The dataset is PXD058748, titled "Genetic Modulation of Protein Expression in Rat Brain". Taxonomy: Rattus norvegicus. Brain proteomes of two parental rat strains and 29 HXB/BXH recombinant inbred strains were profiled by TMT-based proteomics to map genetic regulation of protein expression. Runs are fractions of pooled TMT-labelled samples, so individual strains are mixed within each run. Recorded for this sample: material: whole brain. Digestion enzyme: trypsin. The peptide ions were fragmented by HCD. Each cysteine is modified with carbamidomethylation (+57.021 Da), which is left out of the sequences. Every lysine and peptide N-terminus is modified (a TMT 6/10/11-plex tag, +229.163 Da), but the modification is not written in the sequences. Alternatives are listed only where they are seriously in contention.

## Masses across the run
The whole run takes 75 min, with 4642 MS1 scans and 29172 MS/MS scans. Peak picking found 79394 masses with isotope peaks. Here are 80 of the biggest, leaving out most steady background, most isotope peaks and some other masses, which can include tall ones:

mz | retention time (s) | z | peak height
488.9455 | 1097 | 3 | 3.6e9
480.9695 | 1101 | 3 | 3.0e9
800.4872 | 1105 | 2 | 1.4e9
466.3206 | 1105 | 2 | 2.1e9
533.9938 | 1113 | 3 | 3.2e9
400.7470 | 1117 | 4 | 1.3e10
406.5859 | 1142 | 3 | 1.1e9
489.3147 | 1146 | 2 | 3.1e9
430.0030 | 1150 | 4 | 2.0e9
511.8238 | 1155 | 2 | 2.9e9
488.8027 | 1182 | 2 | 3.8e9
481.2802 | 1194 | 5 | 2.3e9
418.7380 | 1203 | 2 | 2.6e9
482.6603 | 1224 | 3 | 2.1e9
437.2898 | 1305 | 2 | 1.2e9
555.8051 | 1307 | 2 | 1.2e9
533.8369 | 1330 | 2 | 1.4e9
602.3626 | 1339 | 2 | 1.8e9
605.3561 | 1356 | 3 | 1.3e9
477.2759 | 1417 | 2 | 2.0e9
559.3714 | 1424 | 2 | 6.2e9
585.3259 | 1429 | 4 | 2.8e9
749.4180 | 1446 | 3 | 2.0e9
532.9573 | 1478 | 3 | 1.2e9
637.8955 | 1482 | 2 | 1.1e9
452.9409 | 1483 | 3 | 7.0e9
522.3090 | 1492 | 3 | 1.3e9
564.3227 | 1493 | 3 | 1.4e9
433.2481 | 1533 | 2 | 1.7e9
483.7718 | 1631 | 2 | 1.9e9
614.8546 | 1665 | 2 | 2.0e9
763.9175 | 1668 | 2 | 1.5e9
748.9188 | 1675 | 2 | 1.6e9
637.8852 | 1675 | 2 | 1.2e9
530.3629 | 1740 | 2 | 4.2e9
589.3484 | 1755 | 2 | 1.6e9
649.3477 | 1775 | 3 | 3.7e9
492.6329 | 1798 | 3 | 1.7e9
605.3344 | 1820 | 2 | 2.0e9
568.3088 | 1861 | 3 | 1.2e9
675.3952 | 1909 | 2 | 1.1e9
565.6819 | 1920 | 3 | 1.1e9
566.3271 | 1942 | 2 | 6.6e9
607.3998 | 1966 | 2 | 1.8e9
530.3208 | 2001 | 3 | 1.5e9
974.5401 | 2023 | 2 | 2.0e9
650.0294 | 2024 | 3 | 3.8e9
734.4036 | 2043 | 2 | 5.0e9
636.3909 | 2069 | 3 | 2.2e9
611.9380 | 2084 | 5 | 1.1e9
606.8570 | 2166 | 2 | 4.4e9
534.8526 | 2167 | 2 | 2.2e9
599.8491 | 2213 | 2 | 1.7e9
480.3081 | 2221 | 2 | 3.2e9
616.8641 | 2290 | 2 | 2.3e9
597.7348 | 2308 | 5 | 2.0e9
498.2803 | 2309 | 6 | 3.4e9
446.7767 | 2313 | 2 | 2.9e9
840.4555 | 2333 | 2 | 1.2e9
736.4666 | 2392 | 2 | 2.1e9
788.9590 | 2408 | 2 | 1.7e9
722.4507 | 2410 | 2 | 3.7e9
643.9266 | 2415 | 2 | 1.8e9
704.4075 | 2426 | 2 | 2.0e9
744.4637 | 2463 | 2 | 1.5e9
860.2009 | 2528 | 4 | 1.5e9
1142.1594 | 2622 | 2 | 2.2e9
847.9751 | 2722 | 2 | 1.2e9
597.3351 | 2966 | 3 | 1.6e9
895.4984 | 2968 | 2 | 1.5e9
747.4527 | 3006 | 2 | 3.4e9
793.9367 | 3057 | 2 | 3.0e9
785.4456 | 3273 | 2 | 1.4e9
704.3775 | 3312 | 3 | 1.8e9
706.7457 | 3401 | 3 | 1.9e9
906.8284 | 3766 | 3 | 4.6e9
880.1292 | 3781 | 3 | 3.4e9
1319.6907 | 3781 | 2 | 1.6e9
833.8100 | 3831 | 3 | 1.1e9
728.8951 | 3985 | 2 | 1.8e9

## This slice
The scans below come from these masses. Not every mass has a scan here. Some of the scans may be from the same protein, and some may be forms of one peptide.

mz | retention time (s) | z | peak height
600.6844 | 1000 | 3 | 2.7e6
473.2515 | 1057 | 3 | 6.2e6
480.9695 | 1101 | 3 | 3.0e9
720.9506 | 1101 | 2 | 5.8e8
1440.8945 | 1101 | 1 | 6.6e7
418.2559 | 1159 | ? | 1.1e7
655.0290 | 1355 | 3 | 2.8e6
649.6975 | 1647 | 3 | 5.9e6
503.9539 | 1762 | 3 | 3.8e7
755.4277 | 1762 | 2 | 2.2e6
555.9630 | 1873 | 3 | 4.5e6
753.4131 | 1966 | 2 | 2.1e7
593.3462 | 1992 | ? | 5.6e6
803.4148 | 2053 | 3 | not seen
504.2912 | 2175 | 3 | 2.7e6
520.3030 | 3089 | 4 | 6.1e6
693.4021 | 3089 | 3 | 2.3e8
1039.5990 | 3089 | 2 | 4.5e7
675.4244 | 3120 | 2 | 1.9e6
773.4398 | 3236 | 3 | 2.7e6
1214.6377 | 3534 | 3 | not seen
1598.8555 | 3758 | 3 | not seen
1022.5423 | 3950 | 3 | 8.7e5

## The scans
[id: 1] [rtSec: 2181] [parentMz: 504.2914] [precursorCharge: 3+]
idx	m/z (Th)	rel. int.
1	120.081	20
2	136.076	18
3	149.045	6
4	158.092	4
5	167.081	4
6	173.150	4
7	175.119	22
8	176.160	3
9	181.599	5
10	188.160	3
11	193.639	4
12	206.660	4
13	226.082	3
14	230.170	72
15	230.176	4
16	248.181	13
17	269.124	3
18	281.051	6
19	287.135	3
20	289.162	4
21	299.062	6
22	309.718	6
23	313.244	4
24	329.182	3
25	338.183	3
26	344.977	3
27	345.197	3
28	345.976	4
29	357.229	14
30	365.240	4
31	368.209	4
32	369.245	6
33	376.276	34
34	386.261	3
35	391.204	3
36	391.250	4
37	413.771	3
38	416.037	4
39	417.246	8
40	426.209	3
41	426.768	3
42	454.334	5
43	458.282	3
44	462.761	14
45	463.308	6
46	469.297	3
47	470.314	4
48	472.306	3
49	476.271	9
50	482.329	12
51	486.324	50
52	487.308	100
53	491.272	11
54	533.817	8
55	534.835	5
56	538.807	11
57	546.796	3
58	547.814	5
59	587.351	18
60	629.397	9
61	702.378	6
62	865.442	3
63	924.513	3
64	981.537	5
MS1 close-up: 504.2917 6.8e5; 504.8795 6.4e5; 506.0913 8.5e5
Labelled peaks: 175.119: y1, 417.246: y3, 587.351: y5, 702.378: y6, 865.442: y7, 193.639: b1++, 924.513: b5, 462.761: b5++, 981.537: b6, 491.272: b6++, 547.814: b7++, 158.092: y1-NH3, 287.135: y2-NH3, 482.329: b2-NH3, 629.397: b3-NH3, 538.807: b7-H2O++, 120.081: immonium F, 136.076: immonium Y, 230.170: whole tag
Ranking:
* RIFYDGILER - 99%

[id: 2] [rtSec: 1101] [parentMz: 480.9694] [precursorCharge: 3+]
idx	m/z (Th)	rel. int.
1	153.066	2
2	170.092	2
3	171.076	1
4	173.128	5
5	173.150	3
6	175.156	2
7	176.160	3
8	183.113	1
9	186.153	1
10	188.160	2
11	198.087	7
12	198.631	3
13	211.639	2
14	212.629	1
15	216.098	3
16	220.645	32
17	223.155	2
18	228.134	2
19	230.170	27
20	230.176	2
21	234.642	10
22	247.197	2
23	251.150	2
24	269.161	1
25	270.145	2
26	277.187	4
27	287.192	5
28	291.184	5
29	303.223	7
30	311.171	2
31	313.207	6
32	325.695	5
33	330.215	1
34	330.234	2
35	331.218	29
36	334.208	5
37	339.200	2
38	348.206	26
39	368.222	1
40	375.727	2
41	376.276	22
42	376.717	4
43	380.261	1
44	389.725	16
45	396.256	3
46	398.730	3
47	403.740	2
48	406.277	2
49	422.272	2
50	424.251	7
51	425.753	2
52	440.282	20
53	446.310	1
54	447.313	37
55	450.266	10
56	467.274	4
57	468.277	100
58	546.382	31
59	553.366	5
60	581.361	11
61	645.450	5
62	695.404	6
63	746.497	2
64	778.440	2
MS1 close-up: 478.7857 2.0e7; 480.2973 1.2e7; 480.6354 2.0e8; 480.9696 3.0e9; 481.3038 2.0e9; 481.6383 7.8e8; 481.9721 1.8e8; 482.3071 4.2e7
Labelled peaks: 376.276: y1, 447.313: y2, 546.382: y3, 645.450: y4, 746.497: y5, 331.218: b1, 468.277: b2, 234.642: b2++, 581.361: b3, 291.184: b3++, 695.404: b4, 348.206: b4++, 398.730: b5++, 450.266: b2-H2O, 339.200: b4-H2O++, 778.440: b5-H2O, 389.725: b5-H2O++, 303.223: a1, 440.282: a2, 553.366: a3, 198.087: internal-NT-H2O, 216.098: internal-NT, 223.155: internal-HI-CO, 228.134: internal-IN, 251.150: internal-HI, 230.170: whole tag
Ranking:
* THINTVVAK - 99%

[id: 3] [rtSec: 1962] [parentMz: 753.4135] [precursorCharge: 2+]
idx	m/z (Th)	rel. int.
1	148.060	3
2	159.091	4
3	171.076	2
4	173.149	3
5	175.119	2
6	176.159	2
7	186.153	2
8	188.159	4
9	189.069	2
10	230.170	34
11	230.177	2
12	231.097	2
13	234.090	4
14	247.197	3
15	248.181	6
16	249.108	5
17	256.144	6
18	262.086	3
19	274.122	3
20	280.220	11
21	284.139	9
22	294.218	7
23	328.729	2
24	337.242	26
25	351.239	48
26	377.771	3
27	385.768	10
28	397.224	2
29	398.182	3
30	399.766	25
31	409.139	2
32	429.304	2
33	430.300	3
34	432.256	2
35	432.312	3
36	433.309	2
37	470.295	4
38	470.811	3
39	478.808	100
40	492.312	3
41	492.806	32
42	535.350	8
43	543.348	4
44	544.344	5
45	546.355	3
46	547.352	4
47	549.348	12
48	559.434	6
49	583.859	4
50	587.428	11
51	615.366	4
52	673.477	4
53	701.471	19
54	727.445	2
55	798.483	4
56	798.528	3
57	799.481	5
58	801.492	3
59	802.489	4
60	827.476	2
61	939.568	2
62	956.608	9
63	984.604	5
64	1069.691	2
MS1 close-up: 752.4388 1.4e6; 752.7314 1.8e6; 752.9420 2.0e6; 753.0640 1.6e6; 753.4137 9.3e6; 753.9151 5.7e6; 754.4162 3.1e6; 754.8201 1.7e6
Labelled peaks: 148.060: y1, 249.108: y2, 409.139: y3, 587.428: b1, 701.471: b2, 798.528: b3, 984.604: b4, 492.806: b4++, 549.348: b5++, 231.097: y2-H2O, 559.434: a1, 673.477: a2, 956.608: a4, 397.224: internal-PWL, 398.182: internal-NPW, 159.091: immonium W, 230.170: whole tag
Ranking:
* KNPWLCTE - 99%

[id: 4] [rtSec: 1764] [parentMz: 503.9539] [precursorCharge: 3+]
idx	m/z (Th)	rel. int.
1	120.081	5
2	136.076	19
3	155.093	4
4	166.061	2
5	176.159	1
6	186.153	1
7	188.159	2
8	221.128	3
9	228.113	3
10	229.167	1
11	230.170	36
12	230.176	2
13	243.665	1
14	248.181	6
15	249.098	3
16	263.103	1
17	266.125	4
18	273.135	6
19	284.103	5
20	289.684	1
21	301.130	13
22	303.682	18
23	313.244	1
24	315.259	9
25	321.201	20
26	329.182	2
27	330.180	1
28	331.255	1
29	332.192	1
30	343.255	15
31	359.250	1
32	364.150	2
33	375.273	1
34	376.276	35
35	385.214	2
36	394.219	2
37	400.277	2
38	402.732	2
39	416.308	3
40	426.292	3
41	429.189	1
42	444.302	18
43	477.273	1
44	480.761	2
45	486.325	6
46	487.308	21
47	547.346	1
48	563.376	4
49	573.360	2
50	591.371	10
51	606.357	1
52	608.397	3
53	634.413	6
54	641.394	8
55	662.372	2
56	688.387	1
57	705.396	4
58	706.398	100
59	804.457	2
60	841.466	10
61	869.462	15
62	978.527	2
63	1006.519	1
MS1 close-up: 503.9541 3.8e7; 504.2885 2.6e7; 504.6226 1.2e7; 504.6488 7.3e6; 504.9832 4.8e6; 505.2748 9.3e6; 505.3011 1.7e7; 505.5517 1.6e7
Labelled peaks: 376.276: y1, 641.394: y3, 321.201: y3++, 804.457: y4, 402.732: y4++, 343.255: b1, 444.302: b2, 591.371: b3, 706.398: b4, 869.462: b5, 1006.519: b6, 359.250: y1-NH3, 486.325: y2-H2O, 487.308: y2-NH3, 394.219: y4-NH3++, 426.292: b2-H2O, 573.360: b3-H2O, 688.387: b4-H2O, 315.259: a1, 416.308: a2, 563.376: a3, 841.466: a5, 978.527: a6, 263.103: internal-FD, 266.125: internal-HQ, 273.135: internal-YH-CO, 301.130: internal-YH, 364.150: internal-TFD, 429.189: internal-YHQ, 120.081: immonium F, 136.076: immonium Y, 230.170: whole tag
Ranking:
* LTFDYHQK - 99%

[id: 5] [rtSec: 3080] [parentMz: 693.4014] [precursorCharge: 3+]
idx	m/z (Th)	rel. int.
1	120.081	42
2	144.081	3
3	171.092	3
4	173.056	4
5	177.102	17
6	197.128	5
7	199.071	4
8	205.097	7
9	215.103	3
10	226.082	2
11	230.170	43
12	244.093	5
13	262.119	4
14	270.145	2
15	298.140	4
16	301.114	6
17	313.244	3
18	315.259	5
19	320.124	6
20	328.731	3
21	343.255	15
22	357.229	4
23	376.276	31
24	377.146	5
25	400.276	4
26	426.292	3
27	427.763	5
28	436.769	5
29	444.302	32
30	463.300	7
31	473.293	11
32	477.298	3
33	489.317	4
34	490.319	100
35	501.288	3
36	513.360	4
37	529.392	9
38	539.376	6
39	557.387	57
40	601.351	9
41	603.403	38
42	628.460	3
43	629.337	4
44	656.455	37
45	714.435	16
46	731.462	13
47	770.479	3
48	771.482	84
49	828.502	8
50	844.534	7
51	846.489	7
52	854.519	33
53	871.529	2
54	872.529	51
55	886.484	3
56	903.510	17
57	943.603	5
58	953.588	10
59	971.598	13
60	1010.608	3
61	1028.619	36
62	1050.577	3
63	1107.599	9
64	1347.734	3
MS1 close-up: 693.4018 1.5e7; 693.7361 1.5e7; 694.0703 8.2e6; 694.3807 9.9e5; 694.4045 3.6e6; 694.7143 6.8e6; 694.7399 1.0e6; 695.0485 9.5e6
Labelled peaks: 376.276: y1, 490.319: y2, 603.403: y3, 731.462: y4, 846.489: y5, 903.510: y6, 1050.577: y7, 1107.599: y8, 343.255: b1, 444.302: b2, 557.387: b3, 656.455: b4, 771.482: b5, 872.529: b6, 971.598: b7, 1028.619: b8, 1347.734: b11, 473.293: y2-NH3, 714.435: y4-NH3, 886.484: y6-NH3, 426.292: b2-H2O, 539.376: b3-H2O, 854.519: b6-H2O, 953.588: b7-H2O, 1010.608: b8-H2O, 315.259: a1, 529.392: a3, 628.460: a4, 844.534: a6, 943.603: a7, 173.056: internal-GD, 177.102: internal-GF-CO, 205.097: internal-GF, 215.103: internal-VD, 244.093: internal-DQ, 262.119: internal-GFG, 301.114: internal-GDQ, 320.124: internal-FGD, 377.146: internal-GFGD, 120.081: immonium F, 230.170: whole tag
Ranking:
* LTIVDTVGFGDQINK - 99%

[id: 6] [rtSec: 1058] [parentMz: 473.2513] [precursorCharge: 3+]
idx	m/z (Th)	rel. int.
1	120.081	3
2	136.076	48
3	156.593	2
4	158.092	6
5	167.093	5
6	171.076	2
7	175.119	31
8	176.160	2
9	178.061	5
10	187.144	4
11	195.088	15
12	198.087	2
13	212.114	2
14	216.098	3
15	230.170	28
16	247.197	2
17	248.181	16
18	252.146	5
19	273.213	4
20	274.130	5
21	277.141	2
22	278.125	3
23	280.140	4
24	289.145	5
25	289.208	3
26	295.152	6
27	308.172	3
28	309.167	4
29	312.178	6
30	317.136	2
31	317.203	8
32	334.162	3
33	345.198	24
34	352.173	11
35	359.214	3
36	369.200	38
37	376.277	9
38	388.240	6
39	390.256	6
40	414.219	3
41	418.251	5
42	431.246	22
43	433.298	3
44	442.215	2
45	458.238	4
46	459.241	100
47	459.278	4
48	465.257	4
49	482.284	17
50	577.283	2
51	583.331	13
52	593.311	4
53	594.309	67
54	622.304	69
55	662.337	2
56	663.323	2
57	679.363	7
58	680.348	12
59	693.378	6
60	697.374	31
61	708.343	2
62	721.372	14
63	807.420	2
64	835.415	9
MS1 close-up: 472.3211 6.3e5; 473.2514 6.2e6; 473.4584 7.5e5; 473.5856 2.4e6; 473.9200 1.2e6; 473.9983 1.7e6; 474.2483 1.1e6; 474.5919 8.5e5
Labelled peaks: 175.119: y1, 312.178: y2, 156.593: y2++, 369.200: y3, 482.284: y4, 583.331: y5, 697.374: y6, 345.198: b1, 459.241: b2, 622.304: b3, 721.372: b4, 835.415: b5, 158.092: y1-NH3, 295.152: y2-NH3, 352.173: y3-NH3, 465.257: y4-NH3, 679.363: y6-H2O, 680.348: y6-NH3, 442.215: b2-NH3, 317.203: a1, 431.246: a2, 594.309: a3, 693.378: a4, 807.420: a5, 167.093: internal-GH-CO, 195.088: internal-GH, 198.087: internal-NT-H2O, 216.098: internal-NT, 308.172: internal-IGH, 136.076: immonium Y, 230.170: whole tag
Ranking:
* DNYVNTIGHR - 99%

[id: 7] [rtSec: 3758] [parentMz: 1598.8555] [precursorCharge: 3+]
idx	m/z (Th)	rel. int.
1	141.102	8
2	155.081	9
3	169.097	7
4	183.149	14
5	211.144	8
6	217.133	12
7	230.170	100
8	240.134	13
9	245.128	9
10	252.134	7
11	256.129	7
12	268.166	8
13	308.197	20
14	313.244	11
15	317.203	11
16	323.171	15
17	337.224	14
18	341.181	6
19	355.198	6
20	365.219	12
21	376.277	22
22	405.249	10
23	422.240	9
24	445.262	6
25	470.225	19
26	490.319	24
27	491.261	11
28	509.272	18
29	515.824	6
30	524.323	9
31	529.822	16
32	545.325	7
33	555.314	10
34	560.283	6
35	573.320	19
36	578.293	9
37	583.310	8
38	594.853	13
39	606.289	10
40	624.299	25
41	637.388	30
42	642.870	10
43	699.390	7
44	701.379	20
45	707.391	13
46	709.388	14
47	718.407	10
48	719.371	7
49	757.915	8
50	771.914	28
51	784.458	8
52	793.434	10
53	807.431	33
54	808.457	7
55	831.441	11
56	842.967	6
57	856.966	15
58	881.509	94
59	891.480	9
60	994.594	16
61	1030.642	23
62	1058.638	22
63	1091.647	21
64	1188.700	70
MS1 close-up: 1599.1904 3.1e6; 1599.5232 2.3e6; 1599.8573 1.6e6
Labelled peaks: 376.277: y1, 490.319: y2, 637.388: y3, 784.458: y4, 881.509: y5, 994.594: y6, 1091.647: y7, 1188.700: y8, 594.853: y8++, 317.203: b1, 445.262: b2, 573.320: b3, 701.379: b4, 1058.638: b5, 529.822: b5++, 642.870: b7++, 707.391: b8++, 771.914: b9++, 807.431: b10++, 856.966: b11++, 555.314: b3-H2O, 891.480: b12-H2O++, 545.325: a3, 1030.642: a5, 141.102: internal-PA-CO, 155.081: internal-PG, 169.097: internal-PA, 183.149: internal-IP-CO, 211.144: internal-IP, 217.133: internal-PF-CO, 240.134: internal-PAA, 245.128: internal-PF, 252.134: internal-PGP, 256.129: internal-SPA, 268.166: internal-IPG, 308.197: internal-PPL, 341.181: internal-PAAT, 355.198: internal-PLGS, 365.219: internal-IPGP, 405.249: internal-PPLP, 422.240: internal-PGPLG, 470.225: internal-PAATE, 509.272: internal-PGPLGS, 583.310: internal-PAATEI, 699.390: internal-PPLPFF, 230.170: whole tag
Ranking:
* SQQQKPEEEAVSSSQSPAATEIPGPLGSDLVPPLPFFNK - 90%

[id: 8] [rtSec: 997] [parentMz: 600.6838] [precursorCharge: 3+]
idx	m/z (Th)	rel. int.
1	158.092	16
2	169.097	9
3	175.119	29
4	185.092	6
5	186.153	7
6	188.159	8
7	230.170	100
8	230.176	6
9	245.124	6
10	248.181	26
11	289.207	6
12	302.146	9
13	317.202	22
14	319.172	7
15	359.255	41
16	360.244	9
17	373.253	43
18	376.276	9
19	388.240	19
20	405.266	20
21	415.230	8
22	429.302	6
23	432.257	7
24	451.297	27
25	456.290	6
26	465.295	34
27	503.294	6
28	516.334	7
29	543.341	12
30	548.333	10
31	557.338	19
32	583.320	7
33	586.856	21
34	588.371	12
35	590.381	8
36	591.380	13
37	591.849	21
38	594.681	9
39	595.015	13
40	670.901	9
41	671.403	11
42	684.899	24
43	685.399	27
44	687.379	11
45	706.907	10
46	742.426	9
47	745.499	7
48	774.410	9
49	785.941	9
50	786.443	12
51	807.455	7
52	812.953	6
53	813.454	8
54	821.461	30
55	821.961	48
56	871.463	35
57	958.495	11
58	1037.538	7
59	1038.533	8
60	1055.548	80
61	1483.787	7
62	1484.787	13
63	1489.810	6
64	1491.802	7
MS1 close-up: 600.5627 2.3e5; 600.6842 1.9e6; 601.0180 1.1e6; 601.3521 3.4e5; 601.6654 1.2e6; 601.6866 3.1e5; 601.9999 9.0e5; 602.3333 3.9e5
Labelled peaks: 175.119: y1, 319.172: y3, 432.257: y4, 503.294: y5, 687.379: y7, 774.410: y8, 871.463: y9, 958.495: y10, 1055.548: y11, 706.907: y12++, 742.426: y13++, 317.202: b1, 388.240: b2, 745.499: b3, 373.253: b3++, 465.295: b5++, 557.338: b7++, 684.899: b10++, 158.092: y1-NH3, 245.124: y2-NH3, 302.146: y3-NH3, 415.230: y4-NH3, 583.320: y6-NH3, 1037.538: y11-H2O, 456.290: b5-H2O++, 548.333: b7-H2O++, 591.849: b8-H2O++, 289.207: a1, 360.244: a2, 594.681: prec-H2O+++, 595.015: prec-NH3+++, 169.097: internal-PA, 185.092: internal-PS, 429.302: internal-AK, 230.170: whole tag, 685.399: b10++ isotope, 1038.533: y11-H2O isotope
Ranking:
* SAKPSPSSPALGSR - 99%

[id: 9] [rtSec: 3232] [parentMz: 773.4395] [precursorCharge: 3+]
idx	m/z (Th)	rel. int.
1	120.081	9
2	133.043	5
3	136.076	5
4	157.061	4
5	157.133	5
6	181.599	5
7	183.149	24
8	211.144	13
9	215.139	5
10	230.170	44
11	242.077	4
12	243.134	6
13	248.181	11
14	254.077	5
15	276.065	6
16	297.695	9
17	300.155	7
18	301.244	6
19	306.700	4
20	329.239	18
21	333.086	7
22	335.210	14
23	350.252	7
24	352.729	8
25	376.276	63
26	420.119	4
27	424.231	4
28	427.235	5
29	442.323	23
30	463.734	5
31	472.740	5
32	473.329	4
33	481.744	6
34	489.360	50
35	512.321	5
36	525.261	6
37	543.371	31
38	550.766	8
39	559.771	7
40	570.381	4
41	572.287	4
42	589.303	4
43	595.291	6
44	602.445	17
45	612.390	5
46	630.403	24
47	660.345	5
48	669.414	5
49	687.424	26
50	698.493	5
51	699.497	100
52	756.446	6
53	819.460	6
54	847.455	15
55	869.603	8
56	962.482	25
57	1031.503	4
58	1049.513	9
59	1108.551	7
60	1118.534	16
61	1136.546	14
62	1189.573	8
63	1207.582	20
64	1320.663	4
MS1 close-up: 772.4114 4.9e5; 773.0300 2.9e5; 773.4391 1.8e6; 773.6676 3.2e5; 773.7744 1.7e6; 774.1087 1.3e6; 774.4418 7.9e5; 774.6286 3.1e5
Labelled peaks: 376.276: y1, 489.360: y2, 602.445: y3, 699.497: y4, 350.252: y4++, 869.603: y6, 329.239: b1, 442.323: b2, 543.371: b3, 630.403: b4, 687.424: b5, 847.455: b6, 962.482: b7, 1049.513: b8, 1136.546: b9, 1207.582: b10, 1320.663: b11, 612.390: b4-H2O, 669.414: b5-H2O, 1031.503: b8-H2O, 1118.534: b9-H2O, 1189.573: b10-H2O, 301.244: a1, 819.460: a6, 1108.551: a9, 183.149: internal-LP-CO, 211.144: internal-LP, 215.139: internal-LT, 243.134: internal-LE, 276.065: internal-CD, 300.155: internal-LEG, 333.086: internal-GCD, 420.119: internal-SGCD, 133.043: immonium C(cam), 230.170: whole tag
Ranking:
* VLTSGCDSSALEGLPLIK - 99%

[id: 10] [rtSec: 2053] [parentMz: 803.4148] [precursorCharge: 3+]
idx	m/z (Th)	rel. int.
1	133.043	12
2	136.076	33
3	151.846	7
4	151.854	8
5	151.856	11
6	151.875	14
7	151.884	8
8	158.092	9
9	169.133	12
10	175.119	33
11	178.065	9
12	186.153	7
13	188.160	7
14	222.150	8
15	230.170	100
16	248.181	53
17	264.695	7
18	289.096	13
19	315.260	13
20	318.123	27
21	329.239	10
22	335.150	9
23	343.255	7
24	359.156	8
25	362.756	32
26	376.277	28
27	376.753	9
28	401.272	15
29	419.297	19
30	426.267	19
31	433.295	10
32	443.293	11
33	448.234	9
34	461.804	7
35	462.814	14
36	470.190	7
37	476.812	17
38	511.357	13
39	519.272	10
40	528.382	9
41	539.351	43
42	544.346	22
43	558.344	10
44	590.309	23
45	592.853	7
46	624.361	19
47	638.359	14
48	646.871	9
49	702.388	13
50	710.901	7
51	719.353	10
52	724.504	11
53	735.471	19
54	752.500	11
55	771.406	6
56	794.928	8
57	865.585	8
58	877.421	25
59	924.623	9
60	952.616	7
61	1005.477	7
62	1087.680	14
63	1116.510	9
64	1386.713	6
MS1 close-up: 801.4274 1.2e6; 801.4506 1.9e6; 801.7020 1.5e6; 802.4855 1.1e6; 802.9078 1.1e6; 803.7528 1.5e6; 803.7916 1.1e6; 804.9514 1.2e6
Labelled peaks: 175.119: y1, 335.150: y2, 448.234: y3, 519.272: y4, 590.309: y5, 719.353: y6, 877.421: y8, 1005.477: y9, 443.293: b2, 222.150: b2++, 752.500: b5, 376.753: b5++, 865.585: b6, 433.295: b6++, 952.616: b7, 476.812: b7++, 558.344: b8++, 638.359: b9++, 702.388: b10++, 794.928: b12++, 158.092: y1-NH3, 318.123: y2-NH3, 1116.510: y10-NH3, 426.267: b2-NH3, 539.351: b3-NH3, 735.471: b5-NH3, 528.382: a3, 724.504: a5, 924.623: a7, 289.096: internal-CQ, 359.156: internal-GTEA, 133.043: immonium C(cam), 136.076: immonium Y, 230.170: whole tag
Ranking:
* GRLPVLSYCQQGTEAAICR - 99%

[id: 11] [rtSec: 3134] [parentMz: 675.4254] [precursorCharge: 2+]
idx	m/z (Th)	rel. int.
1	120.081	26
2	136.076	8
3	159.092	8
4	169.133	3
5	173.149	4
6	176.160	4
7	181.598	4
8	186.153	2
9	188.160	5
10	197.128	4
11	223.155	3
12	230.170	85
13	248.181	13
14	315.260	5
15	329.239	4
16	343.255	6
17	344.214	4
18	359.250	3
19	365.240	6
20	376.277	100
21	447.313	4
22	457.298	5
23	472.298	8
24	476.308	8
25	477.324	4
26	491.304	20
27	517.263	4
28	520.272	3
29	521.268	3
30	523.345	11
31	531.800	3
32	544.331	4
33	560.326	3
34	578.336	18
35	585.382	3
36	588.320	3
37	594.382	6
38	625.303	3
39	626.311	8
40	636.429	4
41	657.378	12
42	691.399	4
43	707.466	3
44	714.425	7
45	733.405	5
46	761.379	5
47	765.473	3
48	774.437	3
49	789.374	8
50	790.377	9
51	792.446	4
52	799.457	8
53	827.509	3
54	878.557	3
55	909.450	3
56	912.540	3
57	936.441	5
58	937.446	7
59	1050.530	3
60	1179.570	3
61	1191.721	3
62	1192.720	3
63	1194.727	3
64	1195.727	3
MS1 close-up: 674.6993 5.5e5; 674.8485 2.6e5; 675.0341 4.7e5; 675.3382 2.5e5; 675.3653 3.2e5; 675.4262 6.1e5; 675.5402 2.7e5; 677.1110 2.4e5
Labelled peaks: 376.277: y1, 523.345: y2, 636.429: y3, 765.473: y4, 878.557: y5, 343.255: b1, 472.298: b2, 585.382: b3, 714.425: b4, 827.509: b5, 359.250: y1-NH3, 315.260: a1, 120.081: immonium F, 230.170: whole tag
Ranking:
* LEIELFK - 98%

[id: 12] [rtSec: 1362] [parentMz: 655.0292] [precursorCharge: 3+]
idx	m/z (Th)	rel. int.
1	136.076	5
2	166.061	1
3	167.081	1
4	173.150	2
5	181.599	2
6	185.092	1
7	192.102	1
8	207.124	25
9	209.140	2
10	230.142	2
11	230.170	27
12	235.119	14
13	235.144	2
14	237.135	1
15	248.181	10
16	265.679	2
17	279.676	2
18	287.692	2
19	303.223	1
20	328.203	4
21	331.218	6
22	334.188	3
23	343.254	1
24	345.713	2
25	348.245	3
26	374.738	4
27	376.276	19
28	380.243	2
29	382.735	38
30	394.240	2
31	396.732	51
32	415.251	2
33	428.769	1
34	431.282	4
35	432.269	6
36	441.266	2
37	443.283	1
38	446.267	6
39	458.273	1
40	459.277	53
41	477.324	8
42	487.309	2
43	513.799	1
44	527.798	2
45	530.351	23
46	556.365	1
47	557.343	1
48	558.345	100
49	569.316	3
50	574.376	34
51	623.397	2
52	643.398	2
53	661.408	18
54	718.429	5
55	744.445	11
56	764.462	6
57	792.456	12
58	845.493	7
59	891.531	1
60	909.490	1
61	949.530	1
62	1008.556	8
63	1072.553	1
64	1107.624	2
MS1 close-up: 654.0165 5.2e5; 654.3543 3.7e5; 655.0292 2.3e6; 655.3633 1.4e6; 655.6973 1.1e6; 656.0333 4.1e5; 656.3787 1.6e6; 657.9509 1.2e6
Labelled peaks: 376.276: y1, 477.324: y2, 574.376: y3, 287.692: y3++, 661.408: y4, 909.490: y6, 1072.553: y7, 331.218: b1, 459.277: b2, 558.345: b3, 792.456: b5, 396.732: b5++, 891.531: b6, 446.267: b6++, 527.798: b7++, 556.365: y3-H2O, 643.398: y4-H2O, 744.445: y5-CH4SO, 845.493: y6-CH4SO, 1008.556: y7-CH4SO, 1107.624: y8-CH4SO, 441.266: b2-H2O, 569.316: b8-H2O++, 303.223: a1, 431.282: a2, 530.351: a3, 764.462: a5, 167.081: internal-SP-H2O, 185.092: internal-SP, 207.124: internal-PH-CO, 209.140: internal-HV-CO, 235.119: internal-PH, 237.135: internal-HV, 334.188: internal-VPH, 136.076: immonium Y, 230.170: whole tag
Ranking:
* TQVPHVYTM[Oxidation]SPTK - 99%

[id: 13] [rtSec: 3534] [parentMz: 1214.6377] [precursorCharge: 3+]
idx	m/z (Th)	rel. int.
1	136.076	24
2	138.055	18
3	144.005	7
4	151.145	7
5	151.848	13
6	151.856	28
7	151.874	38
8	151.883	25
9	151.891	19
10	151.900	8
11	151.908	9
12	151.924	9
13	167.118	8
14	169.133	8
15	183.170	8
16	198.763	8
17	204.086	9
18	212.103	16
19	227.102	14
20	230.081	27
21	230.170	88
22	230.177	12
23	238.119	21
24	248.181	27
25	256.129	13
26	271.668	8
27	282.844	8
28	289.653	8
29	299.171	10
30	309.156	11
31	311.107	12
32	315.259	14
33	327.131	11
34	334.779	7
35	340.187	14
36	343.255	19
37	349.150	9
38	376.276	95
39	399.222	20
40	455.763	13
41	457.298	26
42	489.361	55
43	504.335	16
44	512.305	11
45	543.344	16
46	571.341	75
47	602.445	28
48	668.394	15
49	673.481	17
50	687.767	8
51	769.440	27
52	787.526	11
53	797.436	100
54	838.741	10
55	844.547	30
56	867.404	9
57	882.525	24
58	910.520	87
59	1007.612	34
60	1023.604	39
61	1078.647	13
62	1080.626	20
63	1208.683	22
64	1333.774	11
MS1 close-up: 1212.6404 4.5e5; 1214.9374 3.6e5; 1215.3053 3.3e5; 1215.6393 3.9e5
Labelled peaks: 376.276: y1, 489.361: y2, 602.445: y3, 673.481: y4, 787.526: y5, 844.547: y6, 1007.612: y7, 1078.647: y8, 1333.774: y11, 769.440: y13++, 343.255: b1, 457.298: b2, 571.341: b3, 668.394: b4, 797.436: b5, 910.520: b6, 1023.604: b7, 1080.626: b8, 1208.683: b9, 315.259: a1, 543.344: a3, 882.525: a6, 212.103: internal-NP, 227.102: internal-PE, 238.119: internal-PGT-H2O, 256.129: internal-PGT, 299.171: internal-LGQ, 311.107: internal-YM[Oxidation], 340.187: internal-PEL, 349.150: internal-GQY, 136.076: immonium Y, 230.170: whole tag
Ranking:
* INNPELLGQYM[Oxidation]IDAGTEFGPGTAYGNALIK - 99%

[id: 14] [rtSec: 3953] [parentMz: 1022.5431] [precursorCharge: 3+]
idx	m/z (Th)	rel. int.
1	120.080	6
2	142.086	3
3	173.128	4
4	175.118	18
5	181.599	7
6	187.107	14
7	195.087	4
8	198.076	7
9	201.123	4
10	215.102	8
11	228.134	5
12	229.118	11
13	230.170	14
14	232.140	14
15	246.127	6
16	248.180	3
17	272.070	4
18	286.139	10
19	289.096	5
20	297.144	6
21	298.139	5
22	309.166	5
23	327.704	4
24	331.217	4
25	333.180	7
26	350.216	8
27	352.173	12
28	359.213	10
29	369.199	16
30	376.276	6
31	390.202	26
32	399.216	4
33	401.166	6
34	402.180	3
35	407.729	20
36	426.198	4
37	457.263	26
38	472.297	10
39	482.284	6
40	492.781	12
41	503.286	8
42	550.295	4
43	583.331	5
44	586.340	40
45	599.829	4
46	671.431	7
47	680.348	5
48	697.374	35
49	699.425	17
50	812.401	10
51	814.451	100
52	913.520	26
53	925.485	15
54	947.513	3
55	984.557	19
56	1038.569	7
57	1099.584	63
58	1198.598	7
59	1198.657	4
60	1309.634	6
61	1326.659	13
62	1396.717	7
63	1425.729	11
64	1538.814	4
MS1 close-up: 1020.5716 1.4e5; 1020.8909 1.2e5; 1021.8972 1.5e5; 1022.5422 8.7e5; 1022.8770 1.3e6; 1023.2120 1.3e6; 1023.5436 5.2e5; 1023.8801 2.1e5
Labelled peaks: 175.118: y1, 232.140: y2, 369.199: y3, 482.284: y4, 583.331: y5, 697.374: y6, 812.401: y7, 925.485: y8, 1038.569: y9, 1198.598: y10, 1326.659: y11, 1425.729: y12, 1538.814: y13, 359.213: b1, 472.297: b2, 586.340: b3, 699.425: b4, 814.451: b5, 913.520: b6, 984.557: b7, 1099.584: b8, 1198.657: b9, 352.173: y3-NH3, 680.348: y6-NH3, 1309.634: y11-NH3, 1396.717: b11-H2O, 331.217: a1, 671.431: a4, 173.128: internal-SL-CO, 187.107: internal-DV-CO, 195.087: internal-HG, 201.123: internal-SL, 215.102: internal-DV, 228.134: internal-LN, 229.118: internal-ID, 286.139: internal-DVA, 289.096: internal-QC, 401.166: internal-DVAD, 402.180: internal-QCI, 230.170: whole tag
Ranking:
* ELNIDVADVESLLVQCILDNTIHGR - 99%

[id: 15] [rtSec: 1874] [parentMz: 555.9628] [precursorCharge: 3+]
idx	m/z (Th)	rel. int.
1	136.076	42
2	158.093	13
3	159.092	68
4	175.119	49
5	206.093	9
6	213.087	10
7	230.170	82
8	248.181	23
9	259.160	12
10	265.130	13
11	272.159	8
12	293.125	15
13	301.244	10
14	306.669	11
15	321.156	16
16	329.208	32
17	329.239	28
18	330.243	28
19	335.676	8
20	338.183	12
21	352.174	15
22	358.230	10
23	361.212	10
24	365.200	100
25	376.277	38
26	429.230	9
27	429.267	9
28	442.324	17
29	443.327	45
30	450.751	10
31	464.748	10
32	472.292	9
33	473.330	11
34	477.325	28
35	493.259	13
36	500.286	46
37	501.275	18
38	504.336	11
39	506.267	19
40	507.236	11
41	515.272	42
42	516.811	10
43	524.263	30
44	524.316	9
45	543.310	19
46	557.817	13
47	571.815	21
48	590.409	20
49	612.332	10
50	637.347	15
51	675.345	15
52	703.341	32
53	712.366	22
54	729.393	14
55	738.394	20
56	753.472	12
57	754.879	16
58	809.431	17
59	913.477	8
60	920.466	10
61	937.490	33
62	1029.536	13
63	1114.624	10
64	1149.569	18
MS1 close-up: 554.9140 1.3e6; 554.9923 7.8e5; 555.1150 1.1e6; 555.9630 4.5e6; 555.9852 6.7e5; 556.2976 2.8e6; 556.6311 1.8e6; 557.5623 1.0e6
Labelled peaks: 175.119: y1, 338.183: y2, 524.263: y3, 637.347: y4, 738.394: y5, 809.431: y6, 937.490: y7, 1149.569: y9, 361.212: b1, 259.160: b2++, 729.393: b4, 365.200: b4++, 429.230: b5++, 464.748: b6++, 1029.536: b7, 515.272: b7++, 571.815: b8++, 158.093: y1-NH3, 321.156: y2-NH3, 507.236: y3-NH3, 920.466: y7-NH3, 500.286: b2-NH3, 712.366: b4-NH3, 506.267: b7-H2O++, 213.087: internal-PD, 136.076: immonium Y, 159.092: immonium W, 230.170: whole tag
Ranking:
* MRPDQATIWYR - 99%

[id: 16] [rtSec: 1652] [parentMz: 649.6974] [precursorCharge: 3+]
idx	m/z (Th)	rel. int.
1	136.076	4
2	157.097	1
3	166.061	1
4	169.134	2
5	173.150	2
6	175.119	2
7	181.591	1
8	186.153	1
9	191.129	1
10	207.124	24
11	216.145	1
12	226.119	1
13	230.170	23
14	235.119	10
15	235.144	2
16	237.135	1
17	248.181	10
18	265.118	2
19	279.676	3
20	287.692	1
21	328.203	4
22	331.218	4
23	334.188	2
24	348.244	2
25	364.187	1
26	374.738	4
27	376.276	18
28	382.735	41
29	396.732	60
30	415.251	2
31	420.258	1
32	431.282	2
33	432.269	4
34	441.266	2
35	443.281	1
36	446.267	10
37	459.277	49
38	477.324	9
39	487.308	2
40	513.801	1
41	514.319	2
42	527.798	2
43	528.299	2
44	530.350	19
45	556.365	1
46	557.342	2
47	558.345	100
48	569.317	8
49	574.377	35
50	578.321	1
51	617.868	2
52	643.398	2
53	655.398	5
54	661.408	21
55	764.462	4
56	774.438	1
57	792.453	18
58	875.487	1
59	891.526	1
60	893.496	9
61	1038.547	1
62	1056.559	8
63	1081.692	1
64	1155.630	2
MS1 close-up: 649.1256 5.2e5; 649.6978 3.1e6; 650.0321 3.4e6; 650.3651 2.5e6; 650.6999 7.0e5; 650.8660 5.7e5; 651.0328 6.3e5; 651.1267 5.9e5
Compared with scan 12, this peptide measures about 16.00 Da lighter. Recurring here: that scan's b6, b6++, b7++, y1, y2, y3, y3++ and y4. Shifted by that mass: scan 12's y6 to 893.496, y7 to 1056.559.
Labelled peaks: 376.276: y1, 477.324: y2, 574.377: y3, 287.692: y3++, 661.408: y4, 893.496: y6, 1056.559: y7, 331.218: b1, 459.277: b2, 558.345: b3, 655.398: b4, 792.453: b5, 396.732: b5++, 891.526: b6, 446.267: b6++, 527.798: b7++, 1155.630: b8, 578.321: b8++, 556.365: y3-H2O, 643.398: y4-H2O, 875.487: y6-H2O, 1038.547: y7-H2O, 441.266: b2-H2O, 569.317: b8-H2O++, 431.282: a2, 530.350: a3, 764.462: a5, 207.124: internal-PH-CO, 235.119: internal-PH, 237.135: internal-HV, 265.118: internal-YT, 334.188: internal-VPH, 364.187: internal-VYT, 136.076: immonium Y, 230.170: whole tag, 528.299: b7++ isotope
Ranking:
* TQVPHVYTMSPTK - 99%

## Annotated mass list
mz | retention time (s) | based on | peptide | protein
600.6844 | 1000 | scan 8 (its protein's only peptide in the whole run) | SAKPSPSSPALGSR | Paat (rests on one peptide)
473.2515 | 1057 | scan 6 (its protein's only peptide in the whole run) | DNYVNTIGHR | Eci1 (rests on one peptide)
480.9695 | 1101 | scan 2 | THINTVVAK | Rtn1
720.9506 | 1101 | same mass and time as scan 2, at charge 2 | THINTVVAK | Rtn1
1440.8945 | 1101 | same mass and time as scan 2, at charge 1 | THINTVVAK | Rtn1
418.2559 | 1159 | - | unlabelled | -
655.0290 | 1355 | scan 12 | TQVPHVYTM[Oxidation]SPTK | Ig gamma-1 chain C region (P20759)
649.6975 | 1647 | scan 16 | TQVPHVYTMSPTK | Ig gamma-1 chain C region (P20759)
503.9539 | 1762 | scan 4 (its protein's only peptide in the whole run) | LTFDYHQK | Nudcd3 (rests on one peptide)
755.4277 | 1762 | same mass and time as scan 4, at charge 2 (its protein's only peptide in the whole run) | LTFDYHQK | Nudcd3 (rests on one peptide)
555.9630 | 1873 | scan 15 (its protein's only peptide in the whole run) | MRPDQATIWYR | Smim26 (rests on one peptide)
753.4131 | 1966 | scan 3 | KNPWLCTE | Septin11
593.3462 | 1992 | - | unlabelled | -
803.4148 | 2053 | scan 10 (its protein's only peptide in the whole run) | GRLPVLSYCQQGTEAAICR | Mtmr6 (rests on one peptide)
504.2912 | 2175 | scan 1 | RIFYDGILER | Nat8l
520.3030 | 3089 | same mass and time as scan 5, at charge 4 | LTIVDTVGFGDQINK | Septin11
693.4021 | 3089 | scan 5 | LTIVDTVGFGDQINK | Septin11
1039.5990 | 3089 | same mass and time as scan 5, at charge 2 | LTIVDTVGFGDQINK | Septin11
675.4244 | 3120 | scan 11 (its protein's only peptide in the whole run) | LEIELFK | Vcam1 (rests on one peptide)
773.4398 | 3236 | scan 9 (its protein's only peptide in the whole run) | VLTSGCDSSALEGLPLIK | Cutc (rests on one peptide)
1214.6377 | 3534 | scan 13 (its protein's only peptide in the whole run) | INNPELLGQYM[Oxidation]IDAGTEFGPGTAYGNALIK | Sh3glb1 (rests on one peptide)
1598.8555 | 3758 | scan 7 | SQQQKPEEEAVSSSQSPAATEIPGPLGSDLVPPLPFFNK | Rtn1
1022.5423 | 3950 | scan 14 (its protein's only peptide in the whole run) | ELNIDVADVESLLVQCILDNTIHGR | Cops2 (rests on one peptide)

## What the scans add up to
- Scans 2 and 7: 2 peptides of Reticulon-1 (Rtn1, Q64548). These scans cover residues 549-587 and 756-764 of its 777 residues.
- Scans 3 and 5: 2 peptides of Septin-11 (Septin11, B3GNI6). These scans cover residues 96-110 and 424-431 of its 431 residues.